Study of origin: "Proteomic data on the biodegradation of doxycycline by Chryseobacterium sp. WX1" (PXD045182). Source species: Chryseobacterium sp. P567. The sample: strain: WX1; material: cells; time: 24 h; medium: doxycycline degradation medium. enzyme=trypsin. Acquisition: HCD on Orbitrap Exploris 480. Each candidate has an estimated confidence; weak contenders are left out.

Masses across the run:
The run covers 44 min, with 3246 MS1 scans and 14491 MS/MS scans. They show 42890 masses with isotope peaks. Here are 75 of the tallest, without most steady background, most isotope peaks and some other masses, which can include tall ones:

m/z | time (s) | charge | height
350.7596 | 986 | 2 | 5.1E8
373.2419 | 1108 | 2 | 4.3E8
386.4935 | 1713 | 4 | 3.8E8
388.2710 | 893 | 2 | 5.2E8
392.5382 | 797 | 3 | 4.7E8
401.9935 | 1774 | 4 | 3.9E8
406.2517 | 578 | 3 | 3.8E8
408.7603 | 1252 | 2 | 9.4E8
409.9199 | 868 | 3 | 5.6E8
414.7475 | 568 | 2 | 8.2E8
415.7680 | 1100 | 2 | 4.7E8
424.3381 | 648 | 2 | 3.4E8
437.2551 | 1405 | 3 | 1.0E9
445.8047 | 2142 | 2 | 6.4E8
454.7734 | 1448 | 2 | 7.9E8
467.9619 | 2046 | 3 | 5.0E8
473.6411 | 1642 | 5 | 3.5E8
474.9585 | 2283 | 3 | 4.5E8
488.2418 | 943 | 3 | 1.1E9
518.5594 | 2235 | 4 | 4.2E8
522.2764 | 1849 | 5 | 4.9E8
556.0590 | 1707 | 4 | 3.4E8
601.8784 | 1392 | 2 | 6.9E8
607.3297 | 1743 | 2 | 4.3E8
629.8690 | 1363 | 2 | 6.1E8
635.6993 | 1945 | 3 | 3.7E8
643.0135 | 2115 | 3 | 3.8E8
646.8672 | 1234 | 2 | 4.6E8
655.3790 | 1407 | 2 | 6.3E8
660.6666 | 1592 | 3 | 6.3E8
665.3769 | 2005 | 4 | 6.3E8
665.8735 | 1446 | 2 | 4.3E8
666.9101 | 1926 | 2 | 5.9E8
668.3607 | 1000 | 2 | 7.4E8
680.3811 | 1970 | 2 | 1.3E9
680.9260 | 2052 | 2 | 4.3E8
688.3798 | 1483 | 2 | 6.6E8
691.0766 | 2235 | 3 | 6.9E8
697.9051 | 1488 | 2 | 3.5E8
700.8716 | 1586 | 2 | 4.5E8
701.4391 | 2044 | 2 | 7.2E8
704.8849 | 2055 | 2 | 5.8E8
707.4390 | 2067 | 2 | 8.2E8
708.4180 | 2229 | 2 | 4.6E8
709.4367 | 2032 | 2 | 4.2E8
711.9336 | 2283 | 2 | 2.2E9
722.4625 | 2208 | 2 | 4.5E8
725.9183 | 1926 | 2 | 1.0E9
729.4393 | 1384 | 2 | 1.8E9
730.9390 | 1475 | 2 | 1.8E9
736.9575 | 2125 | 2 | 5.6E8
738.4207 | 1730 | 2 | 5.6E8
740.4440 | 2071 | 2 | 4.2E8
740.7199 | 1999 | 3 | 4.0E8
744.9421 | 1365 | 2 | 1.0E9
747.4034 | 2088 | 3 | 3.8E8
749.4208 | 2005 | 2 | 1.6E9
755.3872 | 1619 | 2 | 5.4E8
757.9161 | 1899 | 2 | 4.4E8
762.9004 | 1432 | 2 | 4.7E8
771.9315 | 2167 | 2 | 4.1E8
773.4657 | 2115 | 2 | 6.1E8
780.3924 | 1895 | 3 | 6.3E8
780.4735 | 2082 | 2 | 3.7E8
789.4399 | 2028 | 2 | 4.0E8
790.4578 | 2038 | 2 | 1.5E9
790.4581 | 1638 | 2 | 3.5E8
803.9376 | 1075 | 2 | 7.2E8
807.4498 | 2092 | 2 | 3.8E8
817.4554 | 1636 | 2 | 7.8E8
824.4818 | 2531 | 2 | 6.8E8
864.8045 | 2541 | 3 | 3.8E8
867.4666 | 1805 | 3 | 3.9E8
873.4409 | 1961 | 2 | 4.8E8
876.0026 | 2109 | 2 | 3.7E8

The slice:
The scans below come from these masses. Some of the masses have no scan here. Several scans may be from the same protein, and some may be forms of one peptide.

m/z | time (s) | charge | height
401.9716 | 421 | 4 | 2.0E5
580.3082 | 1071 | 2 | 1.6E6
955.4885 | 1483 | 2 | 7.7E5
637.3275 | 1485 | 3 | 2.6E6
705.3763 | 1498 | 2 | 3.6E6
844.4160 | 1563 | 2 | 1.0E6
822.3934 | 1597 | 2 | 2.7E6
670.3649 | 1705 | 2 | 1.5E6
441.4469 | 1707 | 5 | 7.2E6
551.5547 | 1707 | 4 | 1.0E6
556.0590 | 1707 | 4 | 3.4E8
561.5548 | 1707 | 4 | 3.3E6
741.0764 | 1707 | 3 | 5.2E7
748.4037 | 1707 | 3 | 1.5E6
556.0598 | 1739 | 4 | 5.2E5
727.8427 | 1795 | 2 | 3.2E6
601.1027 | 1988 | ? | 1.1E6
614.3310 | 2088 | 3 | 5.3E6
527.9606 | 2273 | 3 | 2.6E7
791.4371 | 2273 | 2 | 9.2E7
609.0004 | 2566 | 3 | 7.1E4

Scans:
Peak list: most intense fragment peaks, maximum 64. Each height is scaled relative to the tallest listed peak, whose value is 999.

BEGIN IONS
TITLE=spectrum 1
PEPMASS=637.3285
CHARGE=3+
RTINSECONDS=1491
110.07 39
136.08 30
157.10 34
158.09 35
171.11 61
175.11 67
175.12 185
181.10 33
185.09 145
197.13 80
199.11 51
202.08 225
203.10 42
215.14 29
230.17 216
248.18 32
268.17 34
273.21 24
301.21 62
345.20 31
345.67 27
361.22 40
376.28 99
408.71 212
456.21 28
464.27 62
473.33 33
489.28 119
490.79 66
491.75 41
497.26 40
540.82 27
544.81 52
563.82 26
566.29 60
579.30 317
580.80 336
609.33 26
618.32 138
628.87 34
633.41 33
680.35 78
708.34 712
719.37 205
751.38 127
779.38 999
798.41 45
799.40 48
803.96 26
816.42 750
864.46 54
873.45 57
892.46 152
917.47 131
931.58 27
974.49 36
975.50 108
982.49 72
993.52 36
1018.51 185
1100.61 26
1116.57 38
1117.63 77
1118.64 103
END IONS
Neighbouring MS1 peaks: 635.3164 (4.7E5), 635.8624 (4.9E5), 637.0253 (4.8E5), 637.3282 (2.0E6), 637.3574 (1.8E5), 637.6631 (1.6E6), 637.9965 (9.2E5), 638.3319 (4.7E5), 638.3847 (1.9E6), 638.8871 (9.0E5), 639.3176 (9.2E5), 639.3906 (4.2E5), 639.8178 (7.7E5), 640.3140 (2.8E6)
Peak identities: y1 at 175.12 | y3 at 361.22 | y4 at 489.28 | y5 at 618.32 | y6 at 719.37 | y7 at 816.42 | y7^2 at 408.71 | y8 at 917.47 | y9 at 1018.51 | b1 at 301.21 | b2 at 464.27 | b3 at 579.30 | b4 at 708.34 | b5 at 779.38 | b6 at 892.46 | b7 at 993.52 | y1-NH3 at 158.09 | y7-H2O at 798.41 | y7-NH3 at 799.40 | b7-H2O at 975.50 | a1 at 273.21 | a4 at 680.35 | a5 at 751.38 | a6 at 864.46 | TP-CO internal at 171.11 | TT-CO internal at 175.11 | TP-H2O internal at 181.10 | TT-H2O internal at 185.09 | IT-H2O internal at 197.13 | TP internal at 199.11 | TT internal at 203.10 | IT internal at 215.14 | PTEQ internal at 456.21 | immonium Y at 136.08 | tag ion at 230.17
Top hit: [+229.1629]-AYDEAITTPTEQSVR
Certainty: 0.99
From: Fused isobutyryl-CoA mutase (icmF, A0A1Z3W583, Chryseobacterium indologenes)

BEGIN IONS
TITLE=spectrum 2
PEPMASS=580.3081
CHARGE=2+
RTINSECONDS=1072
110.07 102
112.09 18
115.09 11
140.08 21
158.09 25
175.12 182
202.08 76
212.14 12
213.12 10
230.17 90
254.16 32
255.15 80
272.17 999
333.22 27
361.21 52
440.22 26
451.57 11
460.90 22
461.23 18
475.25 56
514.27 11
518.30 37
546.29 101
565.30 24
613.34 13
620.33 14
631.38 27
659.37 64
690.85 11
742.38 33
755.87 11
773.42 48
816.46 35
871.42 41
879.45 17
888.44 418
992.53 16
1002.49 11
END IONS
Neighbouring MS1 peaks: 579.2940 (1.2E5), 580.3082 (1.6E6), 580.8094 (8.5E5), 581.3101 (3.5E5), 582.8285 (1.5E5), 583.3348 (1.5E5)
Peak identities: y1 at 175.12 | y2 at 272.17 | b1 at 361.21 | b2 at 475.25 | b3 at 546.29 | b4 at 659.37 | b5 at 773.42 | b6 at 888.44 | y1-NH3 at 158.09 | y2-H2O at 254.16 | y2-NH3 at 255.15 | b6-NH3 at 871.42 | a1 at 333.22 | a3 at 518.30 | a4 at 631.38 | immonium R-NH3 at 112.09 | tag ion at 230.17
Top hit: [+229.1629]-MNAINDPR
Certainty: 0.99
From: Fused isobutyryl-CoA mutase (icmF, A0A1Z3W583, Chryseobacterium indologenes)

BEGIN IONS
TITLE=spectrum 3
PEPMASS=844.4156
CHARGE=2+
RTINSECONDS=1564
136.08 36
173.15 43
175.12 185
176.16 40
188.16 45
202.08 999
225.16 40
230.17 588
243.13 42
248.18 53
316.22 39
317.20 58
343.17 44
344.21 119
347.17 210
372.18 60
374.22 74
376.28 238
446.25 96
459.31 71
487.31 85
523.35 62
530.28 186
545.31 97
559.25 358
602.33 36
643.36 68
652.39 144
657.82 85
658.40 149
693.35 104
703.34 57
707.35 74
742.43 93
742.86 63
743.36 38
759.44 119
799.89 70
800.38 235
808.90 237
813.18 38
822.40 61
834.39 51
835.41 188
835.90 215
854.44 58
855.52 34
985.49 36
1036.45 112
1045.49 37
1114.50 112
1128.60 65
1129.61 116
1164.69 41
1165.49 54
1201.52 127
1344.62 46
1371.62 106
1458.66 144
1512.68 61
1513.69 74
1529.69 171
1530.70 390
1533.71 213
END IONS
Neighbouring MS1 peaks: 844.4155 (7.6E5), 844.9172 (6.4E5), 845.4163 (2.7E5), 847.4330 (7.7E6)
Peak identities: y1 at 376.28 | y2 at 523.35 | y3 at 652.39 | y5 at 854.44 | y6 at 985.49 | y9 at 1344.62 | b1 at 344.21 | b4 at 703.34 | b5 at 834.39 | b7 at 1036.45 | b8 at 1165.49 | a1 at 316.22 | parent-H2O^2 at 835.41 | parent-NH3^2 at 835.90 | tag ion at 230.17
Top hit: [+229.1629]-NTEEMSDEFK[+229.1629]
Certainty: 0.99
From: 2Fe-2S iron-sulfur cluster binding domain-containing protein (EU348_20020, A0A411DSN3, Chryseobacterium indologenes)

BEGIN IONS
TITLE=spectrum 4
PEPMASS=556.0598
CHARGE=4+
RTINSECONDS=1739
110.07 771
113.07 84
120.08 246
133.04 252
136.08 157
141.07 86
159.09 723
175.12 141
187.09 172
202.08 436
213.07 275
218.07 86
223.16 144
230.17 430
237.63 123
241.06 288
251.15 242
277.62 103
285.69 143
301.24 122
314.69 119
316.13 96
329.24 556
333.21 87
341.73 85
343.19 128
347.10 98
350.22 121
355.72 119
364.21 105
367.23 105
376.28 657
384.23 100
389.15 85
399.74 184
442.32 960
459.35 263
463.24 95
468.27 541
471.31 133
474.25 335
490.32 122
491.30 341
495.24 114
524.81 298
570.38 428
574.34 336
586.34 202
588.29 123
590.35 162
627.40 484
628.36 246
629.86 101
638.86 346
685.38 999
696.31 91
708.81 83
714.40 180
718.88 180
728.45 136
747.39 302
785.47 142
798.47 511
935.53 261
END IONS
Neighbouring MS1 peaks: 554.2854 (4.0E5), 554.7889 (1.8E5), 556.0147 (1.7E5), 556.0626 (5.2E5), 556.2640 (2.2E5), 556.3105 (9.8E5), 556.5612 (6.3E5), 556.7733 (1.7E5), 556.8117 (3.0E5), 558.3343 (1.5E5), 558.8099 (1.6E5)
Peak identities: y1 at 376.28 | y2 at 491.30 | y3 at 628.36 | y3^2 at 314.69 | y4 at 685.38 | y4^2 at 343.19 | y5 at 798.47 | y5^2 at 399.74 | y6 at 935.53 | y6^2 at 468.27 | y7^2 at 524.81 | y8^2 at 574.34 | y9^2 at 638.86 | y10^2 at 718.88 | y11^2 at 747.39 | b1 at 329.24 | b2 at 442.32 | b3 at 570.38 | b4 at 627.40 | b5 at 728.45 | b6 at 785.47 | y9-H2O^2 at 629.86 | a1 at 301.24 | IH-CO internal at 223.16 | IH internal at 251.15 | GC[+57.0215]E internal at 347.10 | VIH internal at 350.22 | C[+57.0215]EV internal at 389.15 | immonium H at 110.07 | immonium C(cam) at 133.04 | tag ion at 230.17
Top hit: [+229.1629]-VIQGTGC[+57.0215]EVIHLGHDK[+229.1629]
Certainty: 0.99
From: Fused isobutyryl-CoA mutase (icmF, A0A1Z3W583, Chryseobacterium indologenes)

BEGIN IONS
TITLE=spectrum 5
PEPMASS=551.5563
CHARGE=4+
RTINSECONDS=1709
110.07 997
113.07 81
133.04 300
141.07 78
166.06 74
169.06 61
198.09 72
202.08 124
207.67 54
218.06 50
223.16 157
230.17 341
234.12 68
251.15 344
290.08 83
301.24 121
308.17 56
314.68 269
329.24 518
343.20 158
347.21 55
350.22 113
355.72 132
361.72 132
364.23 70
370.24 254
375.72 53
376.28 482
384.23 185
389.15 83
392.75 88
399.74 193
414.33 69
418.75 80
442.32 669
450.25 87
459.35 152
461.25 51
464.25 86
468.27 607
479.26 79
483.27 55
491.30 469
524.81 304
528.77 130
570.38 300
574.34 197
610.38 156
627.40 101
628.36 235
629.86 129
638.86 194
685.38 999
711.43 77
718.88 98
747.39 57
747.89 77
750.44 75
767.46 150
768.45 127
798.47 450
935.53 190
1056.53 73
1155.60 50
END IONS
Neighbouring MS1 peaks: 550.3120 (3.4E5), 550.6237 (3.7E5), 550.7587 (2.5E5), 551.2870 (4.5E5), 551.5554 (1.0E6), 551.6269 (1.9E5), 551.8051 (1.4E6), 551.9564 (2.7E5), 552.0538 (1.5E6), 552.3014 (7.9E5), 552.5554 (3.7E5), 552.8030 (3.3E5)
Relative to scan 4, this peptide measures about 18.01 Da lighter. The peaks in common include scan 4's y5^2, y6, y6^2, y7^2, y8^2, y9^2, y10^2 and y11^2. Moved by the same mass: that scan's b6 to 767.46.
Peak identities: y1 at 376.28 | y2 at 491.30 | y3 at 628.36 | y3^2 at 314.68 | y4 at 685.38 | y4^2 at 343.20 | y5 at 798.47 | y5^2 at 399.74 | y6 at 935.53 | y6^2 at 468.27 | y7^2 at 524.81 | y8^2 at 574.34 | y9^2 at 638.86 | y10^2 at 718.88 | y11^2 at 747.39 | b1 at 329.24 | b2 at 442.32 | b3 at 570.38 | b4 at 627.40 | b6 at 767.46 | b8 at 1056.53 | b9 at 1155.60 | y9-H2O^2 at 629.86 | b4-NH3 at 610.38 | b6-NH3 at 750.44 | a1 at 301.24 | a2 at 414.33 | GT[-18.0106]-CO internal at 113.07 | GT[-18.0106] internal at 141.07 | GT[-18.0106]G internal at 198.09 | GC[+57.0215] internal at 218.06 | IH-CO internal at 223.16 | IH internal at 251.15 | C[+57.0215]E internal at 290.08 | HLG internal at 308.17 | VIH internal at 350.22 | IHL internal at 364.23 | C[+57.0215]EV internal at 389.15 | EVIH internal at 479.26 | immonium H at 110.07 | immonium C(cam) at 133.04 | tag ion at 230.17 | y11^2 13C at 747.89
Top hit: [+229.1629]-VIQGT[-18.0106]GC[+57.0215]EVIHLGHDK[+229.1629]
Certainty: 0.90
From: Fused isobutyryl-CoA mutase (icmF, A0A1Z3W583, Chryseobacterium indologenes)

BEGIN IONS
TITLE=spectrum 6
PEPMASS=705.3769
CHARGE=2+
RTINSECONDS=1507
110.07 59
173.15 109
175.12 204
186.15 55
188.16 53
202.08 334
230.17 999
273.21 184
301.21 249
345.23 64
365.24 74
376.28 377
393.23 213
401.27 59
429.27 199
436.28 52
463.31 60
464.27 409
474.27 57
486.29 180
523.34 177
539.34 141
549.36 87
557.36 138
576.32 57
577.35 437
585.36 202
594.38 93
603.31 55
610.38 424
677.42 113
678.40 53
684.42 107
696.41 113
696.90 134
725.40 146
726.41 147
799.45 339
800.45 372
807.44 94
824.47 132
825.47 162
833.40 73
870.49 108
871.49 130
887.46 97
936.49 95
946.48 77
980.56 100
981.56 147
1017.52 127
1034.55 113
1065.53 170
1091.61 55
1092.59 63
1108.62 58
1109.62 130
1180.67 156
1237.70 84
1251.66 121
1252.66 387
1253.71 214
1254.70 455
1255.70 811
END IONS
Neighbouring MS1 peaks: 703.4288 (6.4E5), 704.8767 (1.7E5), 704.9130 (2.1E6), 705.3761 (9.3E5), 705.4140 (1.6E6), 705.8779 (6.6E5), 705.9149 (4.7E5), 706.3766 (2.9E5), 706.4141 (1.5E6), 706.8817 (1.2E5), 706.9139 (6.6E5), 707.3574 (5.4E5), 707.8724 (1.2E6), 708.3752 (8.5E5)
Peak identities: y1 at 175.12 | y3 at 345.23 | y4 at 474.27 | y5 at 603.31 | y7 at 833.40 | y8 at 946.48 | y9 at 1017.52 | b1 at 393.23 | b2 at 464.27 | b3 at 577.35 | b4 at 678.40 | b5 at 807.44 | b6 at 936.49 | b7 at 1065.53 | a1 at 365.24 | a2 at 436.28 | a3 at 549.36 | tag ion at 230.17
Top hit: [+229.1629]-YALTEEEVAR
Certainty: 0.99
From: 2Fe-2S iron-sulfur cluster binding domain-containing protein (EU348_20020, A0A411DSN3, Chryseobacterium indologenes)

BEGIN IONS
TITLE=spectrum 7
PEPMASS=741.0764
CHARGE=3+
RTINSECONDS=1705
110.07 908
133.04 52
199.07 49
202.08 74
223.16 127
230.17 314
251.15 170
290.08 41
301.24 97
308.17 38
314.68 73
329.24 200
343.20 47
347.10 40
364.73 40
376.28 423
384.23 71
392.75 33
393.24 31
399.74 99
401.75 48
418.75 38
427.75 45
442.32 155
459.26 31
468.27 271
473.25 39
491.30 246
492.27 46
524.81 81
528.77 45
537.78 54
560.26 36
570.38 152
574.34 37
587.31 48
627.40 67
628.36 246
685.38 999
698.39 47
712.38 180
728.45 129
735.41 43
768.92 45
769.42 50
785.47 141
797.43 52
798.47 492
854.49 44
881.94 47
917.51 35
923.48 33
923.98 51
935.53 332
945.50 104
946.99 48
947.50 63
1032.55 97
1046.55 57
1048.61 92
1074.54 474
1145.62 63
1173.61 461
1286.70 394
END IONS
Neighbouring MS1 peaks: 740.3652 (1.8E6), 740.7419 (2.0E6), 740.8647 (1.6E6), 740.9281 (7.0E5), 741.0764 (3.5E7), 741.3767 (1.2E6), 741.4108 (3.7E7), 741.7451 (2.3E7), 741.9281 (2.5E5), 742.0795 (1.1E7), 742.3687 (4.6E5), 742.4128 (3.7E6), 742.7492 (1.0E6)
Same neutral mass as scan 4, in a different charge state. Shared peaks include that scan's y4, y4^2, y5, y5^2, y6, y6^2, y7^2 and y8^2.
Peak identities: y1 at 376.28 | y2 at 491.30 | y3 at 628.36 | y3^2 at 314.68 | y4 at 685.38 | y4^2 at 343.20 | y5 at 798.47 | y5^2 at 399.74 | y6 at 935.53 | y6^2 at 468.27 | y7 at 1048.61 | y7^2 at 524.81 | y8^2 at 574.34 | y15^2 at 946.99 | b1 at 329.24 | b2 at 442.32 | b3 at 570.38 | b4 at 627.40 | b5 at 728.45 | b6 at 785.47 | b7 at 945.50 | b8 at 1074.54 | b9 at 1173.61 | b10 at 1286.70 | b11^2 at 712.38 | b12^2 at 768.92 | b13^2 at 797.43 | b15^2 at 923.48 | y6-H2O at 917.51 | y6-H2O^2 at 459.26 | y14-NH3^2 at 881.94 | a1 at 301.24 | a8 at 1046.55 | a9 at 1145.62 | parent-NH3^3 at 735.41 | IH-CO internal at 223.16 | IH internal at 251.15 | C[+57.0215]E internal at 290.08 | HLG internal at 308.17 | GC[+57.0215]E internal at 347.10 | immonium H at 110.07 | immonium C(cam) at 133.04 | tag ion at 230.17 | b12^2 13C at 769.42 | b15^2 13C at 923.98 | y15^2 13C at 947.50
Top hit: [+229.1629]-VIQGTGC[+57.0215]EVIHLGHDK[+229.1629]
Certainty: 0.99
From: Fused isobutyryl-CoA mutase (icmF, A0A1Z3W583, Chryseobacterium indologenes)

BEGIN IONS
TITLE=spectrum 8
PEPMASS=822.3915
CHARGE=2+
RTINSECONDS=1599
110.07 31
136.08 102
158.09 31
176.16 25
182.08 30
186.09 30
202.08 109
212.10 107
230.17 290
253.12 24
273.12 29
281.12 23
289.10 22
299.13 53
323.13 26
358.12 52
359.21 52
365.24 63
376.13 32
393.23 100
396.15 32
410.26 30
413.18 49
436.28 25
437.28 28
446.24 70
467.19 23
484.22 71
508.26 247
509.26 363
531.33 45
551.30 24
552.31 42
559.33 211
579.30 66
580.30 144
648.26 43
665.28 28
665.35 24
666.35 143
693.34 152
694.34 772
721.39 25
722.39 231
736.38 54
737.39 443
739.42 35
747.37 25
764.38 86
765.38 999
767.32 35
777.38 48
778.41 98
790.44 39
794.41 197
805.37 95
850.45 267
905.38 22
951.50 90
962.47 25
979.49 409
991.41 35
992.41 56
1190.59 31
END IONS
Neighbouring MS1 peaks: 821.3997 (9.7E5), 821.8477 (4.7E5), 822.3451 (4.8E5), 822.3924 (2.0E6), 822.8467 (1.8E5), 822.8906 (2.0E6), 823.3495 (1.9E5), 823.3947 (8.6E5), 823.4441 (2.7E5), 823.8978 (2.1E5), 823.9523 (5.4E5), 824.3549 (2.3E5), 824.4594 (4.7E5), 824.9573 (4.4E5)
Peak identities: y1 at 182.08 | y2 at 253.12 | b1 at 359.21 | b2 at 446.24 | b3 at 559.33 | b4 at 722.39 | b5 at 850.45 | b6 at 979.49 | b8 at 1190.59 | y6-NH3 at 648.26 | b6-NH3 at 962.47 | a3 at 531.33 | a6 at 951.50 | SNA internal at 273.12 | PNS-H2O internal at 281.12 | PNS internal at 299.13 | PNSN internal at 413.18 | PNSNA internal at 484.22 | immonium Y at 136.08 | tag ion at 230.17
Top hit: [+229.1629]-ESLYQEPNSNAY
Certainty: 0.99
From: 2Fe-2S iron-sulfur cluster binding domain-containing protein (EU348_20020, A0A411DSN3, Chryseobacterium indologenes)

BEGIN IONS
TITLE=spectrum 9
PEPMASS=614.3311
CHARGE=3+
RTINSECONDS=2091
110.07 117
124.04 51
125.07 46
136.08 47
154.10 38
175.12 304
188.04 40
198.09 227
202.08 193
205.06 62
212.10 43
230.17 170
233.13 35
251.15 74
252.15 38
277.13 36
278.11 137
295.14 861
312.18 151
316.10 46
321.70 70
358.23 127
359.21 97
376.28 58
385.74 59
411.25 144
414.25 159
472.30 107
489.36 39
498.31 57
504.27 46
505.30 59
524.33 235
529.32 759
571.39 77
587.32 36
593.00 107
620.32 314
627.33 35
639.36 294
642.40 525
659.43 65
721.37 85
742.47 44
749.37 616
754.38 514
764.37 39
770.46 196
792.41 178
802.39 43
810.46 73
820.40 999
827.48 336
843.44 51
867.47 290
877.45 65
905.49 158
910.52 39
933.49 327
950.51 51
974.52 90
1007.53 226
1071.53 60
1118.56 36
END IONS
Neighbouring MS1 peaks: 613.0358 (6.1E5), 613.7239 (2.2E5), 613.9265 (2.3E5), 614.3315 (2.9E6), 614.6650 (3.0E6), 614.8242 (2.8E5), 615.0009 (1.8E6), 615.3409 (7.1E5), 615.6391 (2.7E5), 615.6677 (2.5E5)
Peak identities: y1 at 175.12 | y2 at 312.18 | y3 at 411.25 | y4 at 524.33 | y5 at 639.36 | y6 at 754.38 | y7 at 867.47 | y9 at 1071.53 | b1 at 359.21 | b2 at 472.30 | b3 at 529.32 | b4 at 642.40 | b5 at 770.46 | b6 at 827.48 | b7 at 974.52 | y8-CH4SO at 950.51 | y9-CH4SO at 1007.53 | b6-NH3 at 810.46 | b7-CH4SO at 910.52 | a5 at 742.47 | parent-CH4SO^3 at 593.00 | GM[+15.9949] internal at 205.06 | immonium H at 110.07 | tag ion at 230.17
Top hit: [+229.1629]-ELGLQGM[+15.9949]IDDLVHR
Certainty: 0.99
From: Fused isobutyryl-CoA mutase (icmF, A0A1Z3W583, Chryseobacterium indologenes)

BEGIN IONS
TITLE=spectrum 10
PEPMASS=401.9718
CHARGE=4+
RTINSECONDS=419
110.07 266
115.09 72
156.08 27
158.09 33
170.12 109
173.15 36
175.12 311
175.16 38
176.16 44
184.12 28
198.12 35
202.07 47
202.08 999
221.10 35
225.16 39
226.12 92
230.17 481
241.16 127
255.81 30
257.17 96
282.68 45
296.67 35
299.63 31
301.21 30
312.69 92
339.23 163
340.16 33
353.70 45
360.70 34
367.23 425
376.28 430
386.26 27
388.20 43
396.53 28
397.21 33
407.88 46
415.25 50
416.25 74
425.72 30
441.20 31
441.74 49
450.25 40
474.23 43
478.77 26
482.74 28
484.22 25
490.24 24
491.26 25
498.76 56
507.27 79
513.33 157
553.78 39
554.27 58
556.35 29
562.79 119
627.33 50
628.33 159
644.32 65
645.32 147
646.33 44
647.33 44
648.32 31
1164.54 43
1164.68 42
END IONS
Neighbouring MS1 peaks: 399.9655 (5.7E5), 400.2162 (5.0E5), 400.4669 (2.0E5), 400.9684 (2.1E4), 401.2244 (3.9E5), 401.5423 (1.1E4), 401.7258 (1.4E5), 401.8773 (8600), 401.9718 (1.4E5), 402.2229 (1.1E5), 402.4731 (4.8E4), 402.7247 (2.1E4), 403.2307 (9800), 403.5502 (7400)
Peak identities: y1 at 376.28 | y2 at 513.33 | y2^2 at 257.17 | y6^2 at 450.25 | y7^2 at 507.27 | b1 at 367.23 | b1^2 at 184.12 | b3^2 at 296.67 | b4^2 at 353.70 | b5^2 at 397.21 | b6^2 at 425.72 | b7^2 at 482.74 | y3-NH3^2 at 312.69 | y6-NH3^2 at 441.74 | y7-NH3^2 at 498.76 | y8-NH3^2 at 562.79 | b5-H2O^2 at 388.20 | b7-NH3^2 at 474.23 | a1 at 339.23 | PQN internal at 340.16 | PQNSG internal at 484.22 | immonium H at 110.07 | tag ion at 230.17
Top hit: [+229.1629]-HPQNSGNQHK[+229.1629]
Certainty: 0.99
From: Transcription termination factor Rho (rho, A0A0N1KSG1, Chryseobacterium indologenes)

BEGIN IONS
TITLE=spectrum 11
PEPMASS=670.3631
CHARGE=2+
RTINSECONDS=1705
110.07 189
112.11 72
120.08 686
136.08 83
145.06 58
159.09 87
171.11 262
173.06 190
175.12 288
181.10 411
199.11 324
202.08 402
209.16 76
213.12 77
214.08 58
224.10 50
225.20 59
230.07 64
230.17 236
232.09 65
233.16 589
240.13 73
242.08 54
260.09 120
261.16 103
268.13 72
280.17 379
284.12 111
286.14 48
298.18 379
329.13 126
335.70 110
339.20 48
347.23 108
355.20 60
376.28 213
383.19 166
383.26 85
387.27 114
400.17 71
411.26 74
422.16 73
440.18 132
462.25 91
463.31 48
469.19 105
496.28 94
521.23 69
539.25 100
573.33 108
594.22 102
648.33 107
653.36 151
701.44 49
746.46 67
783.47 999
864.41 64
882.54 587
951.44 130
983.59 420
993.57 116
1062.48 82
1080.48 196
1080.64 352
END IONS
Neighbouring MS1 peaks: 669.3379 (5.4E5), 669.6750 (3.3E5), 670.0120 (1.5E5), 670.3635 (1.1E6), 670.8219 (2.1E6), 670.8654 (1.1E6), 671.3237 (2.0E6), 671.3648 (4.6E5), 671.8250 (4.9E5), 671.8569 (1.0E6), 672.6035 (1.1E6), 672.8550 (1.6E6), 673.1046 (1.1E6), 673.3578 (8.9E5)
Peak identities: y1 at 175.12 | y3 at 387.27 | y5 at 573.33 | y6^2 at 335.70 | y7 at 783.47 | y8 at 882.54 | y9 at 983.59 | y10 at 1080.64 | b2 at 173.06 | b3 at 260.09 | y6-NH3 at 653.36 | b3-H2O at 242.08 | b5-H2O at 440.18 | b6-H2O at 539.25 | a2 at 145.06 | a3 at 232.09 | SPT-H2O internal at 268.13 | PTV-H2O internal at 280.17 | PGE internal at 284.12 | SPT internal at 286.14 | PTV internal at 298.18 | PGEV internal at 383.19 | PTVL internal at 411.26 | PGEVI internal at 496.28
Top hit: DGSPTVLPGEVIR
Certainty: 0.99
From: Fused isobutyryl-CoA mutase (icmF, A0A1Z3W583, Chryseobacterium indologenes)

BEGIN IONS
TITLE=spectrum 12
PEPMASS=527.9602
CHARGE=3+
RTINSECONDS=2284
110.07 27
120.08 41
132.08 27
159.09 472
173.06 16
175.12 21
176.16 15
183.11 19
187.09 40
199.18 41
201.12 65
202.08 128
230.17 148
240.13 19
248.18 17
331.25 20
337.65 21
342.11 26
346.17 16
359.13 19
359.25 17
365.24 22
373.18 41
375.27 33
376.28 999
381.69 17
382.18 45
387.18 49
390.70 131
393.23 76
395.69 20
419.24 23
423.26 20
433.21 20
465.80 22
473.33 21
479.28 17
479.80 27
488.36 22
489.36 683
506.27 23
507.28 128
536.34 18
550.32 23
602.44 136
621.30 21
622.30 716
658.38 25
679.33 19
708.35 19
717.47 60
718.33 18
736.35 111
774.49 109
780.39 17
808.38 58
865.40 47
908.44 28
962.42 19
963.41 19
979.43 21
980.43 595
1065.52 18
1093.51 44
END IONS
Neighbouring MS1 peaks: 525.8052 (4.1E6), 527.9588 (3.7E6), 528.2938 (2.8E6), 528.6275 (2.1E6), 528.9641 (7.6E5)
Peak identities: y1 at 376.28 | y2 at 489.36 | y3 at 602.44 | y4 at 717.47 | y5 at 774.49 | b1 at 393.23 | b2 at 507.28 | b3 at 622.30 | b4 at 808.38 | b5 at 865.40 | b6 at 980.43 | b7 at 1093.51 | y1-NH3 at 359.25 | b6-H2O at 962.42 | b6-NH3 at 963.41 | a1 at 365.24 | a2 at 479.28 | a4 at 780.39 | a7 at 1065.52 | GD internal at 173.06 | DWG internal at 359.13 | immonium W at 159.09 | tag ion at 230.17
Top hit: [+229.1629]-YNDWGDLIK[+229.1629]
Certainty: 0.99
From: Fused isobutyryl-CoA mutase (icmF, A0A1Z3W583, Chryseobacterium indologenes)

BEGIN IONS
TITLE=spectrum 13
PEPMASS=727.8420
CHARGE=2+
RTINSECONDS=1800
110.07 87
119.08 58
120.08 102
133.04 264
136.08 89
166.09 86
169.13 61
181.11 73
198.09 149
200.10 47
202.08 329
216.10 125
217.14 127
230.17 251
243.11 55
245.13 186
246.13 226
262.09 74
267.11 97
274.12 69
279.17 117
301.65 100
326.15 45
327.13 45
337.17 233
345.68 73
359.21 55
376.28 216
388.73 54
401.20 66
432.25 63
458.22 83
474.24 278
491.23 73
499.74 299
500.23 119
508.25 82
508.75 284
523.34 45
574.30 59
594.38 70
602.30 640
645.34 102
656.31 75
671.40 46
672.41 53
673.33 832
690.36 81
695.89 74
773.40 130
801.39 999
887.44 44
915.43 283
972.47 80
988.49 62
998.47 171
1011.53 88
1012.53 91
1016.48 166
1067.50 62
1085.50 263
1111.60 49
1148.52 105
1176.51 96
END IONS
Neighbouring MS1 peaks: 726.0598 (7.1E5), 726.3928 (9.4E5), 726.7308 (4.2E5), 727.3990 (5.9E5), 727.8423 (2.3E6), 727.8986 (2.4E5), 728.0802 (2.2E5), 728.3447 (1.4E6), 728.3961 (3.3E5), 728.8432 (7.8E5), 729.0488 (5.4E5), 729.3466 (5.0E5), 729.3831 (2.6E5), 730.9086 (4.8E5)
Peak identities: y1 at 166.09 | y2 at 279.17 | b1 at 359.21 | b2 at 474.24 | b3 at 602.30 | b4 at 673.33 | b5 at 801.39 | b6 at 915.43 | b7 at 1016.48 | b8 at 1176.51 | b4-NH3 at 656.31 | b7-H2O at 998.47 | a3 at 574.30 | a4 at 645.34 | a5 at 773.40 | a6 at 887.44 | a7 at 988.49 | a8 at 1148.52 | NT-H2O internal at 198.09 | QA internal at 200.10 | NT internal at 216.10 | QN internal at 243.11 | C[+57.0215]I-CO internal at 246.13 | TC[+57.0215] internal at 262.09 | C[+57.0215]I internal at 274.12 | immonium F at 120.08 | immonium C(cam) at 133.04 | tag ion at 230.17
Top hit: [+229.1629]-EDQAQNTC[+57.0215]IF
Certainty: 0.99
From: Fused isobutyryl-CoA mutase (icmF, A0A1Z3W583, Chryseobacterium indologenes)

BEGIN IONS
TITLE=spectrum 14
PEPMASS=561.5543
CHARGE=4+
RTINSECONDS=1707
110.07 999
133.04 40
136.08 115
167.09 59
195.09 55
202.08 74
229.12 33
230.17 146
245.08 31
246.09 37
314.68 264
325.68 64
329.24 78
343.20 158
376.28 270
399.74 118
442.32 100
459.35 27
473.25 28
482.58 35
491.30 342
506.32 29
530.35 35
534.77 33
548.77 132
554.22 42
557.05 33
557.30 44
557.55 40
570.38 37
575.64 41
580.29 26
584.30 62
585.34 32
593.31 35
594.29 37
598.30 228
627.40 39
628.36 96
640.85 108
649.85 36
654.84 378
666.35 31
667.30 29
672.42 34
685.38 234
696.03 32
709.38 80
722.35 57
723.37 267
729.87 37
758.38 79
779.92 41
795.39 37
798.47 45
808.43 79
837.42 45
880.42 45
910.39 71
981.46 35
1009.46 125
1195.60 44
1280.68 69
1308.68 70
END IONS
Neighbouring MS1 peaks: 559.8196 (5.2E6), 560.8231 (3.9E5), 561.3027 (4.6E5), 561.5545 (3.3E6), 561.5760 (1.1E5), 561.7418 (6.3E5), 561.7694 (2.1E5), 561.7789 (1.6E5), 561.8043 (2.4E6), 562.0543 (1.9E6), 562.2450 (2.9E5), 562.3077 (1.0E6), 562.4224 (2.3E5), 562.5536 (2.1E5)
Relative to scan 4, the neutral mass is about 21.98 Da heavier. Recurring here: that scan's y1, y2, y3, y3^2, y4, y4^2, y5 and y5^2. Shifted by that mass, divided by the ion's charge: that scan's y9^2 to 649.85, y10^2 to 729.87, y11^2 to 758.38.
Peak identities: y1 at 376.28 | y2 at 491.30 | y3 at 628.36 | y3^2 at 314.68 | y4 at 685.38 | y4^2 at 343.20 | y5 at 798.47 | y5^2 at 399.74 | y9^2 at 649.85 | y10^2 at 729.87 | y11^2 at 758.38 | y13^2 at 837.42 | b1 at 329.24 | b2 at 442.32 | b3 at 570.38 | b4 at 627.40 | b9 at 1195.60 | b10 at 1308.68 | b11^2 at 723.37 | b12^2 at 779.92 | b13^2 at 808.43 | y9-H2O at 1280.68 | y9-H2O^2 at 640.85 | parent-H2O^4 at 557.05 | parent-NH3^4 at 557.30 | GH-CO internal at 167.09 | GH internal at 195.09 | immonium H at 110.07 | immonium C(cam) at 133.04 | tag ion at 230.17 | parent-NH3^4 13C at 557.55
Top hit: [+229.1629]-VIQGTGC[+57.0215]EVIHLGHDK[+229.1629] and a sodium ion in place of a proton (+21.982 Da), position not fixed by the fragments
Certainty: 0.90
From: Fused isobutyryl-CoA mutase (icmF, A0A1Z3W583, Chryseobacterium indologenes)

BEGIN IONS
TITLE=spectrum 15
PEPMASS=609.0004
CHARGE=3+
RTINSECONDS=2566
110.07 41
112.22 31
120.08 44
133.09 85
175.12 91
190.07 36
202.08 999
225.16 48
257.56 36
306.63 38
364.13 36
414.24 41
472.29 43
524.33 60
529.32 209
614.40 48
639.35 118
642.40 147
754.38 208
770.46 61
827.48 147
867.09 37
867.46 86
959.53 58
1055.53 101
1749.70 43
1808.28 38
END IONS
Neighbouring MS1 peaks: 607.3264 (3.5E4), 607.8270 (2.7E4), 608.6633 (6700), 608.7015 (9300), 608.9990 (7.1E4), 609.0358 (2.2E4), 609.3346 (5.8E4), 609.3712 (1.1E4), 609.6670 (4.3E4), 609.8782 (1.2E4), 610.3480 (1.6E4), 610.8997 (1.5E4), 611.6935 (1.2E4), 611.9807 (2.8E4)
Relative to scan 9, this peptide measures about 15.99 Da lighter. The peaks in common include scan 9's b4, b5, b6, y1, y4, y5, y6 and y7. Moved by the same mass: scan 9's y9 to 1055.53.
Peak identities: y1 at 175.12 | y4 at 524.33 | y5 at 639.35 | y6 at 754.38 | y7 at 867.46 | y9 at 1055.53 | b2 at 472.29 | b3 at 529.32 | b4 at 642.40 | b5 at 770.46 | b6 at 827.48 | a4 at 614.40 | immonium H at 110.07
Top hit: [+229.1629]-ELGLQGMIDDLVHR
Certainty: 0.99
From: Fused isobutyryl-CoA mutase (icmF, A0A1Z3W583, Chryseobacterium indologenes)

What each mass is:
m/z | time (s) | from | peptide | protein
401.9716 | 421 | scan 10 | [+229.1629]-HPQNSGNQHK[+229.1629] | rho
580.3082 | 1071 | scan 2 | [+229.1629]-MNAINDPR | icmF
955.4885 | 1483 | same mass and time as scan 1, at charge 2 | [+229.1629]-AYDEAITTPTEQSVR | icmF
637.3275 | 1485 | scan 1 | [+229.1629]-AYDEAITTPTEQSVR | icmF
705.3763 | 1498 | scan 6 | [+229.1629]-YALTEEEVAR | 2Fe-2S iron-sulfur cluster binding domain-containing protein (A0A411DSN3)
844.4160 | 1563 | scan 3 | [+229.1629]-NTEEMSDEFK[+229.1629] | 2Fe-2S iron-sulfur cluster binding domain-containing protein (A0A411DSN3)
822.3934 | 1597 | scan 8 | [+229.1629]-ESLYQEPNSNAY | 2Fe-2S iron-sulfur cluster binding domain-containing protein (A0A411DSN3)
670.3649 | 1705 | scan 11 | DGSPTVLPGEVIR | icmF
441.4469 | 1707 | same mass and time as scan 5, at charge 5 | [+229.1629]-VIQGT[-18.0106]GC[+57.0215]EVIHLGHDK[+229.1629] | icmF
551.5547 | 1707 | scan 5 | [+229.1629]-VIQGT[-18.0106]GC[+57.0215]EVIHLGHDK[+229.1629] | icmF
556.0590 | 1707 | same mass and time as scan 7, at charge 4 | [+229.1629]-VIQGTGC[+57.0215]EVIHLGHDK[+229.1629] | icmF
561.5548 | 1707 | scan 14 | [+229.1629]-VIQGTGC[+57.0215]EVIHLGHDK[+229.1629] plus a sodium ion in place of a proton (+21.982 Da), site not determined | icmF
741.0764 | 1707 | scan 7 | [+229.1629]-VIQGTGC[+57.0215]EVIHLGHDK[+229.1629] | icmF
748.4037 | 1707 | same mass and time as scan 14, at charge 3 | [+229.1629]-VIQGTGC[+57.0215]EVIHLGHDK[+229.1629] + a sodium ion in place of a proton (+21.982 Da) (site open) | icmF
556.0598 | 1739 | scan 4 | [+229.1629]-VIQGTGC[+57.0215]EVIHLGHDK[+229.1629] | icmF
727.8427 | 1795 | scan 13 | [+229.1629]-EDQAQNTC[+57.0215]IF | icmF
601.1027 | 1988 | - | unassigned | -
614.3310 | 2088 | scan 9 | [+229.1629]-ELGLQGM[+15.9949]IDDLVHR | icmF
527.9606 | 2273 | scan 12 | [+229.1629]-YNDWGDLIK[+229.1629] | icmF
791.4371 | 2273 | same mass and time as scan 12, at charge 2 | [+229.1629]-YNDWGDLIK[+229.1629] | icmF
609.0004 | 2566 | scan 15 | [+229.1629]-ELGLQGMIDDLVHR | icmF

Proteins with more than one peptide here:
- Scans 1, 2, 4, 5, 7, 9, 11, 12, 13, 14 and 15: 7 peptides of Fused isobutyryl-CoA mutase (icmF, A0A1Z3W583, Chryseobacterium indologenes). These scans cover residues 34-49, 128-141, 252-259, 537-545, 760-769, 924-938 and 1031-1043 of its 1115 residues.
- Scans 3, 6 and 8: 3 peptides of 2Fe-2S iron-sulfur cluster binding domain-containing protein (EU348_20020, A0A411DSN3, Chryseobacterium indologenes). These scans cover residues 135-146, 255-264 and 331-340 of its 361 residues.